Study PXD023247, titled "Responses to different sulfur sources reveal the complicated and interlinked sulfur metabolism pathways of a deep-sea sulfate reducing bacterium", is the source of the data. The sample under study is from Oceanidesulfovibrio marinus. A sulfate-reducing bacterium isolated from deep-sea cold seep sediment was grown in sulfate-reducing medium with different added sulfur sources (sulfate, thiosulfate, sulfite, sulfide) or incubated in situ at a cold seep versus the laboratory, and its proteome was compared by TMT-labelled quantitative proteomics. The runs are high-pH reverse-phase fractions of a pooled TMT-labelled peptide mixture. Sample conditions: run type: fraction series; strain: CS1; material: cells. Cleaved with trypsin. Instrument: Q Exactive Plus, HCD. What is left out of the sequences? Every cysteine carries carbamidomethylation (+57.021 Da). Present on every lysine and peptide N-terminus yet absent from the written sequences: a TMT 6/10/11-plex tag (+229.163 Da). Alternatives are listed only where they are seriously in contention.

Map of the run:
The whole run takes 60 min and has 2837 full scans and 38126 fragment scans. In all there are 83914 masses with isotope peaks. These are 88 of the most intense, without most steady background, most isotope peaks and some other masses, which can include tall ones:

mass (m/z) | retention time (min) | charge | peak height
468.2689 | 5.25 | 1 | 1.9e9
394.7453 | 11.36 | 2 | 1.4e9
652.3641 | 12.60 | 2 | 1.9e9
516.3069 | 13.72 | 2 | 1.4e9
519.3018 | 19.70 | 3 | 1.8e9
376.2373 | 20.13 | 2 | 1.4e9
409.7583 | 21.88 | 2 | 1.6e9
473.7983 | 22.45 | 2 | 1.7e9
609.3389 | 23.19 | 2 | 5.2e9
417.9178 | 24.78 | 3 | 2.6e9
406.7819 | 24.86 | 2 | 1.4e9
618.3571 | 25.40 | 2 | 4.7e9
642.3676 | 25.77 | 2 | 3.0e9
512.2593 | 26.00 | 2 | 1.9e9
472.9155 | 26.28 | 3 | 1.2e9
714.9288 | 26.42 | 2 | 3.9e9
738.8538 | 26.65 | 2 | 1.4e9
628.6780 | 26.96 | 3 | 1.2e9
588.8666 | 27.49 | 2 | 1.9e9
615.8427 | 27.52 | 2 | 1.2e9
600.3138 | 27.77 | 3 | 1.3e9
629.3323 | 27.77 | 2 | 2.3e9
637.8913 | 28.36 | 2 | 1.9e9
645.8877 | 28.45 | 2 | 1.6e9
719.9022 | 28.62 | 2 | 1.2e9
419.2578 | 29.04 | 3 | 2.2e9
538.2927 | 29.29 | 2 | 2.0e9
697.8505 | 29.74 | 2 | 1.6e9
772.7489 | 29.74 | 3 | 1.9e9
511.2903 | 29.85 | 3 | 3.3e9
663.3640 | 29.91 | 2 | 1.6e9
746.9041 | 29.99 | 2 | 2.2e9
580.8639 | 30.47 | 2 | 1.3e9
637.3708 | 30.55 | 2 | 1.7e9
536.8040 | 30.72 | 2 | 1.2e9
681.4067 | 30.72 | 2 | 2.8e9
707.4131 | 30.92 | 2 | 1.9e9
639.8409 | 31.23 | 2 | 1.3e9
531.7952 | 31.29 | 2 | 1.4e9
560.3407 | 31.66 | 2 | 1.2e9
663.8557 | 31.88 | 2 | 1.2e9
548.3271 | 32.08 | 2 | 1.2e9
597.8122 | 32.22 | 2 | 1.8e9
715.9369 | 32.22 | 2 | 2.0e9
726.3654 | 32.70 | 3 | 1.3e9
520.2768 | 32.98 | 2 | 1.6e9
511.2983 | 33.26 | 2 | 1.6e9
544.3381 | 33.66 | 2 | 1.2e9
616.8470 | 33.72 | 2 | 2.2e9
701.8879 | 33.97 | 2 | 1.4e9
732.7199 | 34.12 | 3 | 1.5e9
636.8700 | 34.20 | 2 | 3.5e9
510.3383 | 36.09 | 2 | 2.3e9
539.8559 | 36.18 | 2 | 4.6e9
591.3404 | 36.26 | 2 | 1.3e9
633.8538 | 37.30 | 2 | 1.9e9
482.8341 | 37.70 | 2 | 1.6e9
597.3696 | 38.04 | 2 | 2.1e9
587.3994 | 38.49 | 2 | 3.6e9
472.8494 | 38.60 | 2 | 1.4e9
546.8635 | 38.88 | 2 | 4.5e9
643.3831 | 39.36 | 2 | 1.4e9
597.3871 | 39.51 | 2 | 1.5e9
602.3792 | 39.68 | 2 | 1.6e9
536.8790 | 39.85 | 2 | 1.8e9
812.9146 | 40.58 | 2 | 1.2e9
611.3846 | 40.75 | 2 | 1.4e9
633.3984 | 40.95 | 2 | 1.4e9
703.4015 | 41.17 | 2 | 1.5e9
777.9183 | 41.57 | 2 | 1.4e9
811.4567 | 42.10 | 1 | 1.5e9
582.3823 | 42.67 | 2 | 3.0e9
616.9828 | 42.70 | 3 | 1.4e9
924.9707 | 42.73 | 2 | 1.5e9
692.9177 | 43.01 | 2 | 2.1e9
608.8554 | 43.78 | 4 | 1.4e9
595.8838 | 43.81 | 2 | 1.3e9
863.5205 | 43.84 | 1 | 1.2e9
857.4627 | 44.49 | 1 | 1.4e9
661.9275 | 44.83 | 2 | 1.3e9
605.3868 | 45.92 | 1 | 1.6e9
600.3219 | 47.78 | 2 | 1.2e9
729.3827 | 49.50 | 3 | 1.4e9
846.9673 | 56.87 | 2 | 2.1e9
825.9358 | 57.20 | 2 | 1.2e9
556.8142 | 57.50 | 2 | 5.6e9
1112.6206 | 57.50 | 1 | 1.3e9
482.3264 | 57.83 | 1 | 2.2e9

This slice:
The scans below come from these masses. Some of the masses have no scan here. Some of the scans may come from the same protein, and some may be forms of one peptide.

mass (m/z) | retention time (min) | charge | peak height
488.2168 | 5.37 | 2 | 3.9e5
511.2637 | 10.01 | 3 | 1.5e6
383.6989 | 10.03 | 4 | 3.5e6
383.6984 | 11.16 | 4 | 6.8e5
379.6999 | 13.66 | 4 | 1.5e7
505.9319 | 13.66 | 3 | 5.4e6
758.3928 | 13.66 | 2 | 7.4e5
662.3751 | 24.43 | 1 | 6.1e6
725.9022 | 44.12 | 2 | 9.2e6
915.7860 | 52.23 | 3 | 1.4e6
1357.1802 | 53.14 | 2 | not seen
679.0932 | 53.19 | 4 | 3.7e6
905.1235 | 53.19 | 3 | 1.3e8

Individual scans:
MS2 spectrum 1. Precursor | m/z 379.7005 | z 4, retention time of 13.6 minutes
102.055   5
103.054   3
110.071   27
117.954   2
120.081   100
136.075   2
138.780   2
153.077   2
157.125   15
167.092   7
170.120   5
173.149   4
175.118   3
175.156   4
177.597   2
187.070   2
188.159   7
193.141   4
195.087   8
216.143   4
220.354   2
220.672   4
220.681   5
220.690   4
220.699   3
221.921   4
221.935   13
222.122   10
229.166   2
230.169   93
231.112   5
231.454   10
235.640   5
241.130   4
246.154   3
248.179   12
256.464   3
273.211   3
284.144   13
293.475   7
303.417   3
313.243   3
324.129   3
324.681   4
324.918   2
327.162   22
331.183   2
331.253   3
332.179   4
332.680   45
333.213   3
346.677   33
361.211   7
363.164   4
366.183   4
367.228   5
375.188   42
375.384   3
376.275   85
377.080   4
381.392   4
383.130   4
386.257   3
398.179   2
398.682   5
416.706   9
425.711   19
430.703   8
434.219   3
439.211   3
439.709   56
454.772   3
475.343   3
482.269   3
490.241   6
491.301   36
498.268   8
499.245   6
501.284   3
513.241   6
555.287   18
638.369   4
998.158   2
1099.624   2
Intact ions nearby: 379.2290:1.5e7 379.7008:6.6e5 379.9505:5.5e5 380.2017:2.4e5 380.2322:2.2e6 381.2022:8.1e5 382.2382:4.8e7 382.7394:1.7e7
Peak identities: 376.275: y1 +K | 491.301: y2 +D | 246.154: y2^2 | 638.369: y3 +F | 241.130: y6^4 +HGE | 361.211: b1 +M | 498.268: b2 +H | 555.287: b3 +G | 346.677: b4^2 +H | 231.454: b4^3 | 375.188: b5^2 +G | 439.709: b6^2 +E | 293.475: b6^3 | 513.241: b7^2 +F | 366.183: b5-H2O^2 | 430.703: b6-H2O^2 | 333.213: a1 | 167.092: int. HG-CO | 187.070: int. GE | 195.087: int. HG | 324.129: int. HGE | 102.055: immonium E | 110.071: immonium H | 120.081: immonium F | 230.169: tag ion
Best match: MHGHGEFDK
How sure: firm

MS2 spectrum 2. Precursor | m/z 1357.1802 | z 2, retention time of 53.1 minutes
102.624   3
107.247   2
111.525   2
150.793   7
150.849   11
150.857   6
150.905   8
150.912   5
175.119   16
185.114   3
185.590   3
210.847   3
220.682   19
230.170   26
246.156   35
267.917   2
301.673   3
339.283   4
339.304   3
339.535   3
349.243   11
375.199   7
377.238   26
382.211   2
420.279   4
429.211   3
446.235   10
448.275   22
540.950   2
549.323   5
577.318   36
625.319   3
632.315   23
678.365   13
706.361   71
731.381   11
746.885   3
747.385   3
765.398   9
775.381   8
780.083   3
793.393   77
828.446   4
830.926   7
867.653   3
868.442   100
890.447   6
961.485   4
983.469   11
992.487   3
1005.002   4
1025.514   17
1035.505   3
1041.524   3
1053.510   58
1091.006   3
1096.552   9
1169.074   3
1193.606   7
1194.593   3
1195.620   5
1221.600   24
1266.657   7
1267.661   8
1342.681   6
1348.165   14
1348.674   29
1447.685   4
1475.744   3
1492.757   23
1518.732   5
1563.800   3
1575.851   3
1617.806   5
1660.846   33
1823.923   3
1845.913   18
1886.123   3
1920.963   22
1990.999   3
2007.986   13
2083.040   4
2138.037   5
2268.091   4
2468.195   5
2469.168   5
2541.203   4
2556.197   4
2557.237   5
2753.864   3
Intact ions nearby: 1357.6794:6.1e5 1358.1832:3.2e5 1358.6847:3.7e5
Peak identities: 175.119: y1 +R | 246.156: y2 +A | 375.199: y3 +E | 446.235: y4 +A | 632.315: y5 +W | 731.381: y6 +V | 868.442: y7 +H | 983.469: y8 +D | 1096.552: y9 +L | 1195.620: y10 +V | 1266.657: y11 +A | 1492.757: y13 +PE | 746.885: y13^2 | 1563.800: y14 +A | 1660.846: y15 +P | 830.926: y15^2 | 1920.963: y17 +PY | 2007.986: y18 +S | 377.238: b1 +F | 448.275: b2 +A | 577.318: b3 +E | 706.361: b4 +E | 793.393: b5 +S | 890.447: b6 +P | 1053.510: b7 +Y | 1221.600: b9 +PA | 1447.685: b11 +PE | 1518.732: b12 +A | 1617.806: b13 +V | 1845.913: b15 +LD | 1041.524: b17^2 +HV | 2468.195: b20 +WAE | 429.211: y4-NH3 | 625.319: y11-NH3^2 | 775.381: b5-H2O | 1035.505: b7-H2O | 349.243: a1 | 420.279: a2 | 549.323: a3 | 678.365: a4 | 765.398: a5 | 1025.514: a7 | 1193.606: a9 | 1348.165: p-H2O^2 | 1348.674: p-NH3^2 | 230.170: tag ion | 747.385: y13^2 iso1 | 1267.661: y11 iso1
Best match: FAEESPYPAPEAVLDHVWAEAR
How sure: firm

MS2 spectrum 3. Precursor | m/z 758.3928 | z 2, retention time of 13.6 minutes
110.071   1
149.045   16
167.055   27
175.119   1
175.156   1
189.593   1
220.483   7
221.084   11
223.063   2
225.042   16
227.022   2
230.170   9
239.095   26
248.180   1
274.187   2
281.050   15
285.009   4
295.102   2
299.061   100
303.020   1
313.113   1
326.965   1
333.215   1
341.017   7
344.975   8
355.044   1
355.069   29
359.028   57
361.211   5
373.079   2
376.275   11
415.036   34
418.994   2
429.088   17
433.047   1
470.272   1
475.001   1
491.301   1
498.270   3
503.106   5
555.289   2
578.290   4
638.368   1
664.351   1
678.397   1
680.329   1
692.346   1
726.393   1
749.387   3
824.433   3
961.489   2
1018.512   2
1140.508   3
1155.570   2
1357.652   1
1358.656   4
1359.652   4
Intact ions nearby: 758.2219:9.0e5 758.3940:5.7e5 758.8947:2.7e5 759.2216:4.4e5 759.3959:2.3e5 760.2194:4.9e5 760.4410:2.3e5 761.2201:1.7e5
The same neutral mass as scan 1, in a different charge state and at about the same time. Recurring here: scan 1's b1, b2, b3, y1, y2 and y3.
Peak identities: 376.275: y1 +K | 491.301: y2 +D | 638.368: y3 +F | 824.433: y5 +GE | 961.489: y6 +H | 1018.512: y7 +G | 1155.570: y8 +H | 578.290: y8^2 | 361.211: b1 +M | 498.270: b2 +H | 555.289: b3 +G | 692.346: b4 +H | 1140.508: b8 | 333.215: a1 | 470.272: a2 | 664.351: a4 | 749.387: p-H2O^2 | 110.071: immonium H | 230.170: tag ion
Best match: MHGHGEFDK
How sure: good

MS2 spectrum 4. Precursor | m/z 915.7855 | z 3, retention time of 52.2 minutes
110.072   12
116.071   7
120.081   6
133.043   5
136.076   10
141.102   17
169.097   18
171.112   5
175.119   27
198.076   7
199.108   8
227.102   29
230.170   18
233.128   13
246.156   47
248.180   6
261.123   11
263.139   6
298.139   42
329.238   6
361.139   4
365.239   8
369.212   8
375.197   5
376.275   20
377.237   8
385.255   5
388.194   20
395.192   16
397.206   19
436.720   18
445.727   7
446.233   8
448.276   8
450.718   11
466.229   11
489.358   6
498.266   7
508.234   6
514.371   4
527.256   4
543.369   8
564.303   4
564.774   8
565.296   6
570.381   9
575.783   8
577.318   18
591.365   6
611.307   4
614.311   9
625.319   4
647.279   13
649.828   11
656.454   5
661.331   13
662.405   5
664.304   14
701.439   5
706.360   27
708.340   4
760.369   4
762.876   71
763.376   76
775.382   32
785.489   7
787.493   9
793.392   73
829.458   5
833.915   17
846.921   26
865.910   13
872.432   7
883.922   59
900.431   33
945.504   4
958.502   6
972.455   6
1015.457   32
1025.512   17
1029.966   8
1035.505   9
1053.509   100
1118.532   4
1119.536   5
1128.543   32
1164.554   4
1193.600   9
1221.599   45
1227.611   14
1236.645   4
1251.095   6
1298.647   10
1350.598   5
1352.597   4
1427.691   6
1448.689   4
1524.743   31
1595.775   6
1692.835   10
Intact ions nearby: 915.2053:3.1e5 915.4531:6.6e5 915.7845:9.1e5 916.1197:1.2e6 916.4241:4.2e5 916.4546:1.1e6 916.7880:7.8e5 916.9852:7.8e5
Compared with scan 2, this peptide measures about 31.99 Da heavier. Shared peaks include scan 2's b4, b5, b7, b9, y1, y2, y3 and y4. Moved by the same mass: scan 2's y5 to 664.304, y6 to 763.376, y7 to 900.431, y8 to 1015.457, y9 to 1128.543.
Peak identities: 175.119: y1 +R | 246.156: y2 +A | 375.197: y3 +E | 446.233: y4 +A | 664.304: y5 +W[Dioxidation] | 763.376: y6 +V | 900.431: y7 +H | 450.718: y7^2 | 1015.457: y8 +D | 508.234: y8^2 | 1128.543: y9 +L | 564.774: y9^2 | 1227.611: y10 +V | 614.311: y10^2 | 1298.647: y11 +A | 649.828: y11^2 | 1427.691: y12 +E | 1524.743: y13 +P | 762.876: y13^2 | 1595.775: y14 +A | 1692.835: y15 +P | 846.921: y15^2 | 377.237: b1 +F | 448.276: b2 +A | 577.318: b3 +E | 706.360: b4 +E | 793.392: b5 +S | 1053.509: b7 +PY | 1221.599: b9 +PA | 647.279: y5-NH3 | 775.382: b5-H2O | 872.432: b6-H2O | 1035.505: b7-H2O | 1025.512: a7 | 1193.600: a9 | 141.102: int. PA-CO | 169.097: int. PA | 171.112: int. AV | 199.108: int. PE-CO | 227.102: int. PE | 233.128: int. PY-CO | 261.123: int. PY | 298.139: int. APE | 395.192: int. PAPE | 397.206: int. PEAV | 466.229: int. PAPEA | 565.296: int. PAPEAV | 625.319: int. PEAVLD | 110.072: immonium H | 120.081: immonium F | 136.076: immonium Y | 230.170: tag ion
Best match: FAEESPYPAPEAVLDHVW[Dioxidation]AEAR
How sure: good

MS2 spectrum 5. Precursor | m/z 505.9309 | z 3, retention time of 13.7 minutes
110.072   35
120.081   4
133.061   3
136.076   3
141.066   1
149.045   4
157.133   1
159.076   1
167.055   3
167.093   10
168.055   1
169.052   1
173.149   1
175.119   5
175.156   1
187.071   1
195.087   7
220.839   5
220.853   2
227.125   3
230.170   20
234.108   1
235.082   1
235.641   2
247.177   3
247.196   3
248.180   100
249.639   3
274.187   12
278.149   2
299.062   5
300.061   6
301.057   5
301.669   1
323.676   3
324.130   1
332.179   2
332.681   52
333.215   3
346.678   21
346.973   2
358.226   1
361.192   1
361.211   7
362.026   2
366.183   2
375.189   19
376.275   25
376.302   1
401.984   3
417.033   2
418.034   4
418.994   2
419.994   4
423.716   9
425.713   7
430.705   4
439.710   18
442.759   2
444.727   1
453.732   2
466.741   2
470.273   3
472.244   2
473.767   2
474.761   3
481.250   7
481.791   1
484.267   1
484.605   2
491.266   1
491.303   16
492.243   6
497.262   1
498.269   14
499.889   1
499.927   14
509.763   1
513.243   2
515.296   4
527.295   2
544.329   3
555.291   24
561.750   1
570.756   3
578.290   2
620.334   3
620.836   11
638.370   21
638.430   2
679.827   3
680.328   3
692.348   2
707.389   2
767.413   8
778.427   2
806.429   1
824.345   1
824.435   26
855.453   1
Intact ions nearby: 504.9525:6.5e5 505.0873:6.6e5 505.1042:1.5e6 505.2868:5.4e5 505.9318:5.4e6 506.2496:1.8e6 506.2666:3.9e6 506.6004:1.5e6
Same neutral mass as scan 3, at another charge and at about the same time. Recurring here: scan 3's b2, b3, b4, y1, y2, y3, y5 and y8^2.
Peak identities: 376.275: y1 +K | 491.303: y2 +D | 638.370: y3 +F | 767.413: y4 +E | 824.435: y5 +G | 481.250: y6^2 +H | 509.763: y7^2 +G | 578.290: y8^2 +H | 361.211: b1 +M | 498.269: b2 +H | 249.639: b2^2 | 555.291: b3 +G | 278.149: b3^2 | 692.348: b4 +H | 346.678: b4^2 | 375.189: b5^2 +G | 439.710: b6^2 +E | 513.243: b7^2 +F | 570.756: b8^2 +D | 806.429: y5-H2O | 472.244: y6-H2O^2 | 366.183: b5-H2O^2 | 430.705: b6-H2O^2 | 561.750: b8-H2O^2 | 333.215: a1 | 470.273: a2 | 527.295: a3 | 499.927: p-H2O^3 | 159.076: int. GE-CO | 167.093: int. HG-CO | 187.071: int. GE | 195.087: int. HG | 324.130: int. HGE | 110.072: immonium H | 120.081: immonium F | 230.170: tag ion
Best match: MHGHGEFDK
How sure: firm

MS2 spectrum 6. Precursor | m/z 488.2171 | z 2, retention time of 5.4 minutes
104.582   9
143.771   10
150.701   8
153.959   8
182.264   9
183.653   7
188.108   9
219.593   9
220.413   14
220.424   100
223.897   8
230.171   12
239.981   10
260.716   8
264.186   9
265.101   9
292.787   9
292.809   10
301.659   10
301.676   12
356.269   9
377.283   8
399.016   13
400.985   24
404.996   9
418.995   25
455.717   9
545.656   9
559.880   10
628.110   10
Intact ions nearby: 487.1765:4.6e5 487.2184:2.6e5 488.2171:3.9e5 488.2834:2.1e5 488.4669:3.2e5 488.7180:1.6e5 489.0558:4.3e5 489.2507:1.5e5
Peak identities: -
Best match: unassigned

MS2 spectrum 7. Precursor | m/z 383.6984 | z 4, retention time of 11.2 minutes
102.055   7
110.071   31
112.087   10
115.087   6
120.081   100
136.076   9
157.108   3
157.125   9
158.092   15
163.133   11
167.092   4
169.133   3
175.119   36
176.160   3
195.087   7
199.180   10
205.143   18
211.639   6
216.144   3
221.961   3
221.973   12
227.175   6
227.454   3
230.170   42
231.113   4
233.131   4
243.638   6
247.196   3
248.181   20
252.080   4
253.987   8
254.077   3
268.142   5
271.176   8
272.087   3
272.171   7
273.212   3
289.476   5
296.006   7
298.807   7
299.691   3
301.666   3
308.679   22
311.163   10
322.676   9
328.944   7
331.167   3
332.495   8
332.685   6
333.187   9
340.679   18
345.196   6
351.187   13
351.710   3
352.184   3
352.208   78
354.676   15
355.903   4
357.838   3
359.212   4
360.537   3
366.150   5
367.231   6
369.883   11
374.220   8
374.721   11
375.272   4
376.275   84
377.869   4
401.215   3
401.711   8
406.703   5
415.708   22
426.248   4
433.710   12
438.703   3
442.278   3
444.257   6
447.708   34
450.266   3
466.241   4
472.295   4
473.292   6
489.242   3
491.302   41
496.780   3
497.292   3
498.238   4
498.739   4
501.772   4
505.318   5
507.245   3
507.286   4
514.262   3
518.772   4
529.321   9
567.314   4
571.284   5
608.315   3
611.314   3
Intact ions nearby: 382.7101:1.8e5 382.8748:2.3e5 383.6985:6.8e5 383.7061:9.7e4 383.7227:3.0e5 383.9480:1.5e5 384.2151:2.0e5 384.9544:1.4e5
Against scan 1, this peptide measures about 15.99 Da heavier. The peaks in common include that scan's y1 and y2. Moved by the same mass, divided by the ion's charge: that scan's b2 to 514.262, b3 to 571.284, b4^2 to 354.676, b6^2 to 447.708, b6^3 to 298.807.
Peak identities: 376.275: y1 +K | 491.302: y2 +D | 514.262: b2 +M[Oxidation]H | 571.284: b3 +G | 354.676: b4^2 +H | 447.708: b6^2 +GE | 298.807: b6^3 | 473.292: y2-H2O | 450.266: b2-CH4SO | 507.286: b3-CH4SO | 438.703: b6-H2O^2 | 102.055: immonium E | 110.071: immonium H | 120.081: immonium F | 230.170: tag ion
Best match: M[Oxidation]HGHGEFDK
How sure: good

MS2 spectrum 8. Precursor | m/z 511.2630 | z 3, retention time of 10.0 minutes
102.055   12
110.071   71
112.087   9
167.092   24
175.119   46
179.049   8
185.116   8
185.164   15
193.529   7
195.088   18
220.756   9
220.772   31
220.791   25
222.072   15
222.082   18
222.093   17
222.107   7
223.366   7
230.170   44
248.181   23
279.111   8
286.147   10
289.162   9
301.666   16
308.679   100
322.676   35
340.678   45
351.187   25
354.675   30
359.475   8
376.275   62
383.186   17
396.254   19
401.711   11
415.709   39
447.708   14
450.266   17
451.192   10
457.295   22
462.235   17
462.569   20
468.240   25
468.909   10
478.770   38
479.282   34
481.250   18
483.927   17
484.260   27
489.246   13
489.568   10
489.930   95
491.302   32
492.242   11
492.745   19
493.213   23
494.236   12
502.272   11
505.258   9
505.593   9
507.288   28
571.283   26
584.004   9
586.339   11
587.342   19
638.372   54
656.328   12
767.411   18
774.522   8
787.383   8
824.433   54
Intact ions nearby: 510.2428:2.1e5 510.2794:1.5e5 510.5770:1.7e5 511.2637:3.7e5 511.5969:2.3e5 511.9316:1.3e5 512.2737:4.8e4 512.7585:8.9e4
Same neutral mass as scan 7, at another charge. Recurring here: that scan's b3, b4^2, b6^2, y1 and y2.
Peak identities: 376.275: y1 +K | 491.302: y2 +D | 638.372: y3 +F | 767.411: y4 +E | 824.433: y5 +G | 481.250: y6^2 +H | 571.283: b3 +M[Oxidation]HG | 286.147: b3^2 | 354.675: b4^2 +H | 383.186: b5^2 +G | 447.708: b6^2 +E | 450.266: b2-CH4SO | 507.288: b3-CH4SO | 489.930: p-CH4SO^3 | 505.258: p-H2O^3 | 102.055: immonium E | 110.071: immonium H | 230.170: tag ion | 505.593: p-H2O^3 iso1
Best match: M[Oxidation]HGHGEFDK
How sure: firm

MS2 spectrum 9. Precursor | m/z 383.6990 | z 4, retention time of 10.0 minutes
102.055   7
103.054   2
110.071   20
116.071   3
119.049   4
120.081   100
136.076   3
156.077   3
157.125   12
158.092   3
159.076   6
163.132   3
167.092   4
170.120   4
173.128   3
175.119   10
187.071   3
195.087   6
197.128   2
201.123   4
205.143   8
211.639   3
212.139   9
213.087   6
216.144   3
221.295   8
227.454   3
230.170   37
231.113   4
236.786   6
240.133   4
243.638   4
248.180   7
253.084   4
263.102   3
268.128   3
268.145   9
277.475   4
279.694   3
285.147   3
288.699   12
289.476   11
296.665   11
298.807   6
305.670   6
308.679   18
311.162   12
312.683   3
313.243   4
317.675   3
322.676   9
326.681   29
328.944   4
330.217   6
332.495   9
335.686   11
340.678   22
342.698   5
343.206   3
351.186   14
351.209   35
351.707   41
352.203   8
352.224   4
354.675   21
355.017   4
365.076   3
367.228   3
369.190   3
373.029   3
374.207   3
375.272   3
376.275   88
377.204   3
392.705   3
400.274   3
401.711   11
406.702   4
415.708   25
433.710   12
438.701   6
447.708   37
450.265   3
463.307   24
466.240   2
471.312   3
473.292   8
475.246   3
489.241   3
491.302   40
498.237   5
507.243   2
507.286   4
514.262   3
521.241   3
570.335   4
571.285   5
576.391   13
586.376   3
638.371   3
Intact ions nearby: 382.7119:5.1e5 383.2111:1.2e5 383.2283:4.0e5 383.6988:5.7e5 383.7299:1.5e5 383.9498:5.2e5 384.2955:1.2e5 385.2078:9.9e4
Same neutral mass as scan 8, in a different charge state and at about the same time. Shared peaks include scan 8's b3, b4^2, b6^2, y1, y2 and y3.
Peak identities: 376.275: y1 +K | 491.302: y2 +D | 638.371: y3 +F | 377.204: b1 +M[Oxidation] | 514.262: b2 +H | 571.285: b3 +G | 354.675: b4^2 +H | 236.786: b4^3 | 447.708: b6^2 +GE | 298.807: b6^3 | 521.241: b7^2 +F | 473.292: y2-H2O | 450.265: b2-CH4SO | 507.286: b3-CH4SO | 438.701: b6-H2O^2 | 102.055: immonium E | 110.071: immonium H | 120.081: immonium F | 230.170: tag ion
Best match: M[Oxidation]HGHGEFDK
How sure: firm

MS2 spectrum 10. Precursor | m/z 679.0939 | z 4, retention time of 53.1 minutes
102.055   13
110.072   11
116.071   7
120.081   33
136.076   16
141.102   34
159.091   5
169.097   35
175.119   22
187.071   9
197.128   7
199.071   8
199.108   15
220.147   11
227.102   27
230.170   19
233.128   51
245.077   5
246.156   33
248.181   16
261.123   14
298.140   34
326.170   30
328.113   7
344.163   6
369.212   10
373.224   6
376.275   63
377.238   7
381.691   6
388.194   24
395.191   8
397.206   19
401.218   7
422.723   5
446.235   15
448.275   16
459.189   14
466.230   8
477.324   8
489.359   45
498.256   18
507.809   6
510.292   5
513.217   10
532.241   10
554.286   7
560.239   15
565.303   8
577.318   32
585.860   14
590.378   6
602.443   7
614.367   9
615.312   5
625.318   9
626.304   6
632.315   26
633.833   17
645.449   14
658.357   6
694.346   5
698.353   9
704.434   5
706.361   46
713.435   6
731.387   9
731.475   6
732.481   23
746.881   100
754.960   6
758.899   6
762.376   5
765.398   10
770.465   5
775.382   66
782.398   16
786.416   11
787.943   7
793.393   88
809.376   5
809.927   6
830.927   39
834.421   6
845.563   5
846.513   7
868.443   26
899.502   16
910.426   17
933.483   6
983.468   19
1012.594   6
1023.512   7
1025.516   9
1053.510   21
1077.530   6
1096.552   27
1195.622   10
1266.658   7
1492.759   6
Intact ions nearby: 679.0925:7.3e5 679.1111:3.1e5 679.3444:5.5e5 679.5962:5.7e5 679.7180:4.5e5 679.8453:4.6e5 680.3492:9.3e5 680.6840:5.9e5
Same neutral mass as scan 2, in a different charge state and at about the same time. Recurring here: scan 2's y7, y8, y9, y10, y11, y13, y13^2 and y15^2.
Peak identities: 175.119: y1 +R | 246.156: y2 +A | 446.235: y4 +AE | 632.315: y5 +W | 731.387: y6 +V | 868.443: y7 +H | 983.468: y8 +D | 1096.552: y9 +L | 1195.622: y10 +V | 1266.658: y11 +A | 633.833: y11^2 | 698.353: y12^2 +E | 1492.759: y13 +P | 746.881: y13^2 | 498.256: y13^3 | 782.398: y14^2 +A | 830.927: y15^2 +P | 554.286: y15^3 | 377.238: b1 +F | 448.275: b2 +A | 577.318: b3 +E | 706.361: b4 +E | 793.393: b5 +S | 1053.510: b7 +PY | 625.318: y11-NH3^2 | 775.382: b5-H2O | 765.398: a5 | 1025.516: a7 | 141.102: int. PA-CO | 169.097: int. PA | 199.108: int. PE-CO | 227.102: int. PE | 233.128: int. PY-CO | 261.123: int. PY | 298.140: int. APE | 395.191: int. PAPE | 397.206: int. PEAV | 466.230: int. PAPEA | 510.292: int. PEAVL | 102.055: immonium E | 110.072: immonium H | 120.081: immonium F | 136.076: immonium Y | 159.091: immonium W | 230.170: tag ion
Best match: FAEESPYPAPEAVLDHVWAEAR
How sure: firm

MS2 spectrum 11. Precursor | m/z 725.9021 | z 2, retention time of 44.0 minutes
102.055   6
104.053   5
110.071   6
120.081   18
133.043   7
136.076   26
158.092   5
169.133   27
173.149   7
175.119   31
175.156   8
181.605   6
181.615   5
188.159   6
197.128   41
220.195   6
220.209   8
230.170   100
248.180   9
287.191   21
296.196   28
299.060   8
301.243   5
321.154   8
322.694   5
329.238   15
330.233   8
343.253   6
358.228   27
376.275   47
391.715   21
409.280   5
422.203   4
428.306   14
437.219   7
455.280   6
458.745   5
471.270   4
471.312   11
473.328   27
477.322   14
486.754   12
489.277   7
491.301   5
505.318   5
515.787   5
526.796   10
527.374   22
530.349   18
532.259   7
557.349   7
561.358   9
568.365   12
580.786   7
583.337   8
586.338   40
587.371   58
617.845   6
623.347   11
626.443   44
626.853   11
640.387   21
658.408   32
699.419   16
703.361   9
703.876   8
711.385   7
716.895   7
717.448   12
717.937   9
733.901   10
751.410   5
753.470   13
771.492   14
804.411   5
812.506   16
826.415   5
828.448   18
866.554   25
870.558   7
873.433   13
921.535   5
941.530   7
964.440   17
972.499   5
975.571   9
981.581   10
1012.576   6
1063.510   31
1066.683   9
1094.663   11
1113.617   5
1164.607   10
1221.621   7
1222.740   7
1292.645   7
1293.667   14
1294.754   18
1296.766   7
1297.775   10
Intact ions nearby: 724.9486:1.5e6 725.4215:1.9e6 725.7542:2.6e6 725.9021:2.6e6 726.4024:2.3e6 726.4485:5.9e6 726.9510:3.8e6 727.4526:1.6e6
Peak identities: 175.119: y1 +R | 623.347: y5 | 1164.607: y10 | 287.191: b1 +G | 455.280: b3 +PA | 568.365: b4 +L | 828.448: b6 +ME | 941.530: b7 +L | 1012.576: b8 +A | 1113.617: b9 +T | 158.092: y1-NH3 | 321.154: y2-NH3 | 422.203: y3-NH3 | 716.895: p-H2O^2 | 102.055: immonium E | 104.053: immonium M | 136.076: immonium Y | 230.170: tag ion
Best match: GPALMELATYR
How sure: good
Probable second peptide in the scan: QLDLLYTK (2+), giving 376.275: y1 | 471.312: b2 | 477.322: y2 | 586.338: b3 | 640.387: y3 | 699.419: b4 | 753.470: y4 | 812.506: b5 | 866.554: y5 | 975.571: b6 | 981.581: y6 | 1094.663: y7

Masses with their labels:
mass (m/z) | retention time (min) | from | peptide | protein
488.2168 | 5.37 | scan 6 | unlabelled | -
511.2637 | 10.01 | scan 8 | M[Oxidation]HGHGEFDK | Thiamine pyrophosphate-dependent dehydrogenase E1 component subunit alpha (A0ABX6NJI5)
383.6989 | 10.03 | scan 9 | M[Oxidation]HGHGEFDK | Thiamine pyrophosphate-dependent dehydrogenase E1 component subunit alpha (A0ABX6NJI5)
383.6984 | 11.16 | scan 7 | M[Oxidation]HGHGEFDK | Thiamine pyrophosphate-dependent dehydrogenase E1 component subunit alpha (A0ABX6NJI5)
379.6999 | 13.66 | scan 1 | MHGHGEFDK | Thiamine pyrophosphate-dependent dehydrogenase E1 component subunit alpha (A0ABX6NJI5)
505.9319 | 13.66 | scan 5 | MHGHGEFDK | Thiamine pyrophosphate-dependent dehydrogenase E1 component subunit alpha (A0ABX6NJI5)
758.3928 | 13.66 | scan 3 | MHGHGEFDK | Thiamine pyrophosphate-dependent dehydrogenase E1 component subunit alpha (A0ABX6NJI5)
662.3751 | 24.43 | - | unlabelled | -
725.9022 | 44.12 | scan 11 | GPALMELATYR | Thiamine pyrophosphate-dependent dehydrogenase E1 component subunit alpha (A0ABX6NJI5)
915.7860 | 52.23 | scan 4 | FAEESPYPAPEAVLDHVW[Dioxidation]AEAR | Thiamine pyrophosphate-dependent dehydrogenase E1 component subunit alpha (A0ABX6NJI5)
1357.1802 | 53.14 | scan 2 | FAEESPYPAPEAVLDHVWAEAR | Thiamine pyrophosphate-dependent dehydrogenase E1 component subunit alpha (A0ABX6NJI5)
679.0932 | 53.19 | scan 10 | FAEESPYPAPEAVLDHVWAEAR | Thiamine pyrophosphate-dependent dehydrogenase E1 component subunit alpha (A0ABX6NJI5)
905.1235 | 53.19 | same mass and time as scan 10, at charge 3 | FAEESPYPAPEAVLDHVWAEAR | Thiamine pyrophosphate-dependent dehydrogenase E1 component subunit alpha (A0ABX6NJI5)

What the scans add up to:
- Scans 1, 2, 3, 4, 5, 7, 8, 9, 10 and 11: 3 peptides of Thiamine pyrophosphate-dependent dehydrogenase E1 component subunit alpha (E8L03_18790, A0ABX6NJI5). These scans cover residues 231-250 and 303-324 of its 327 residues.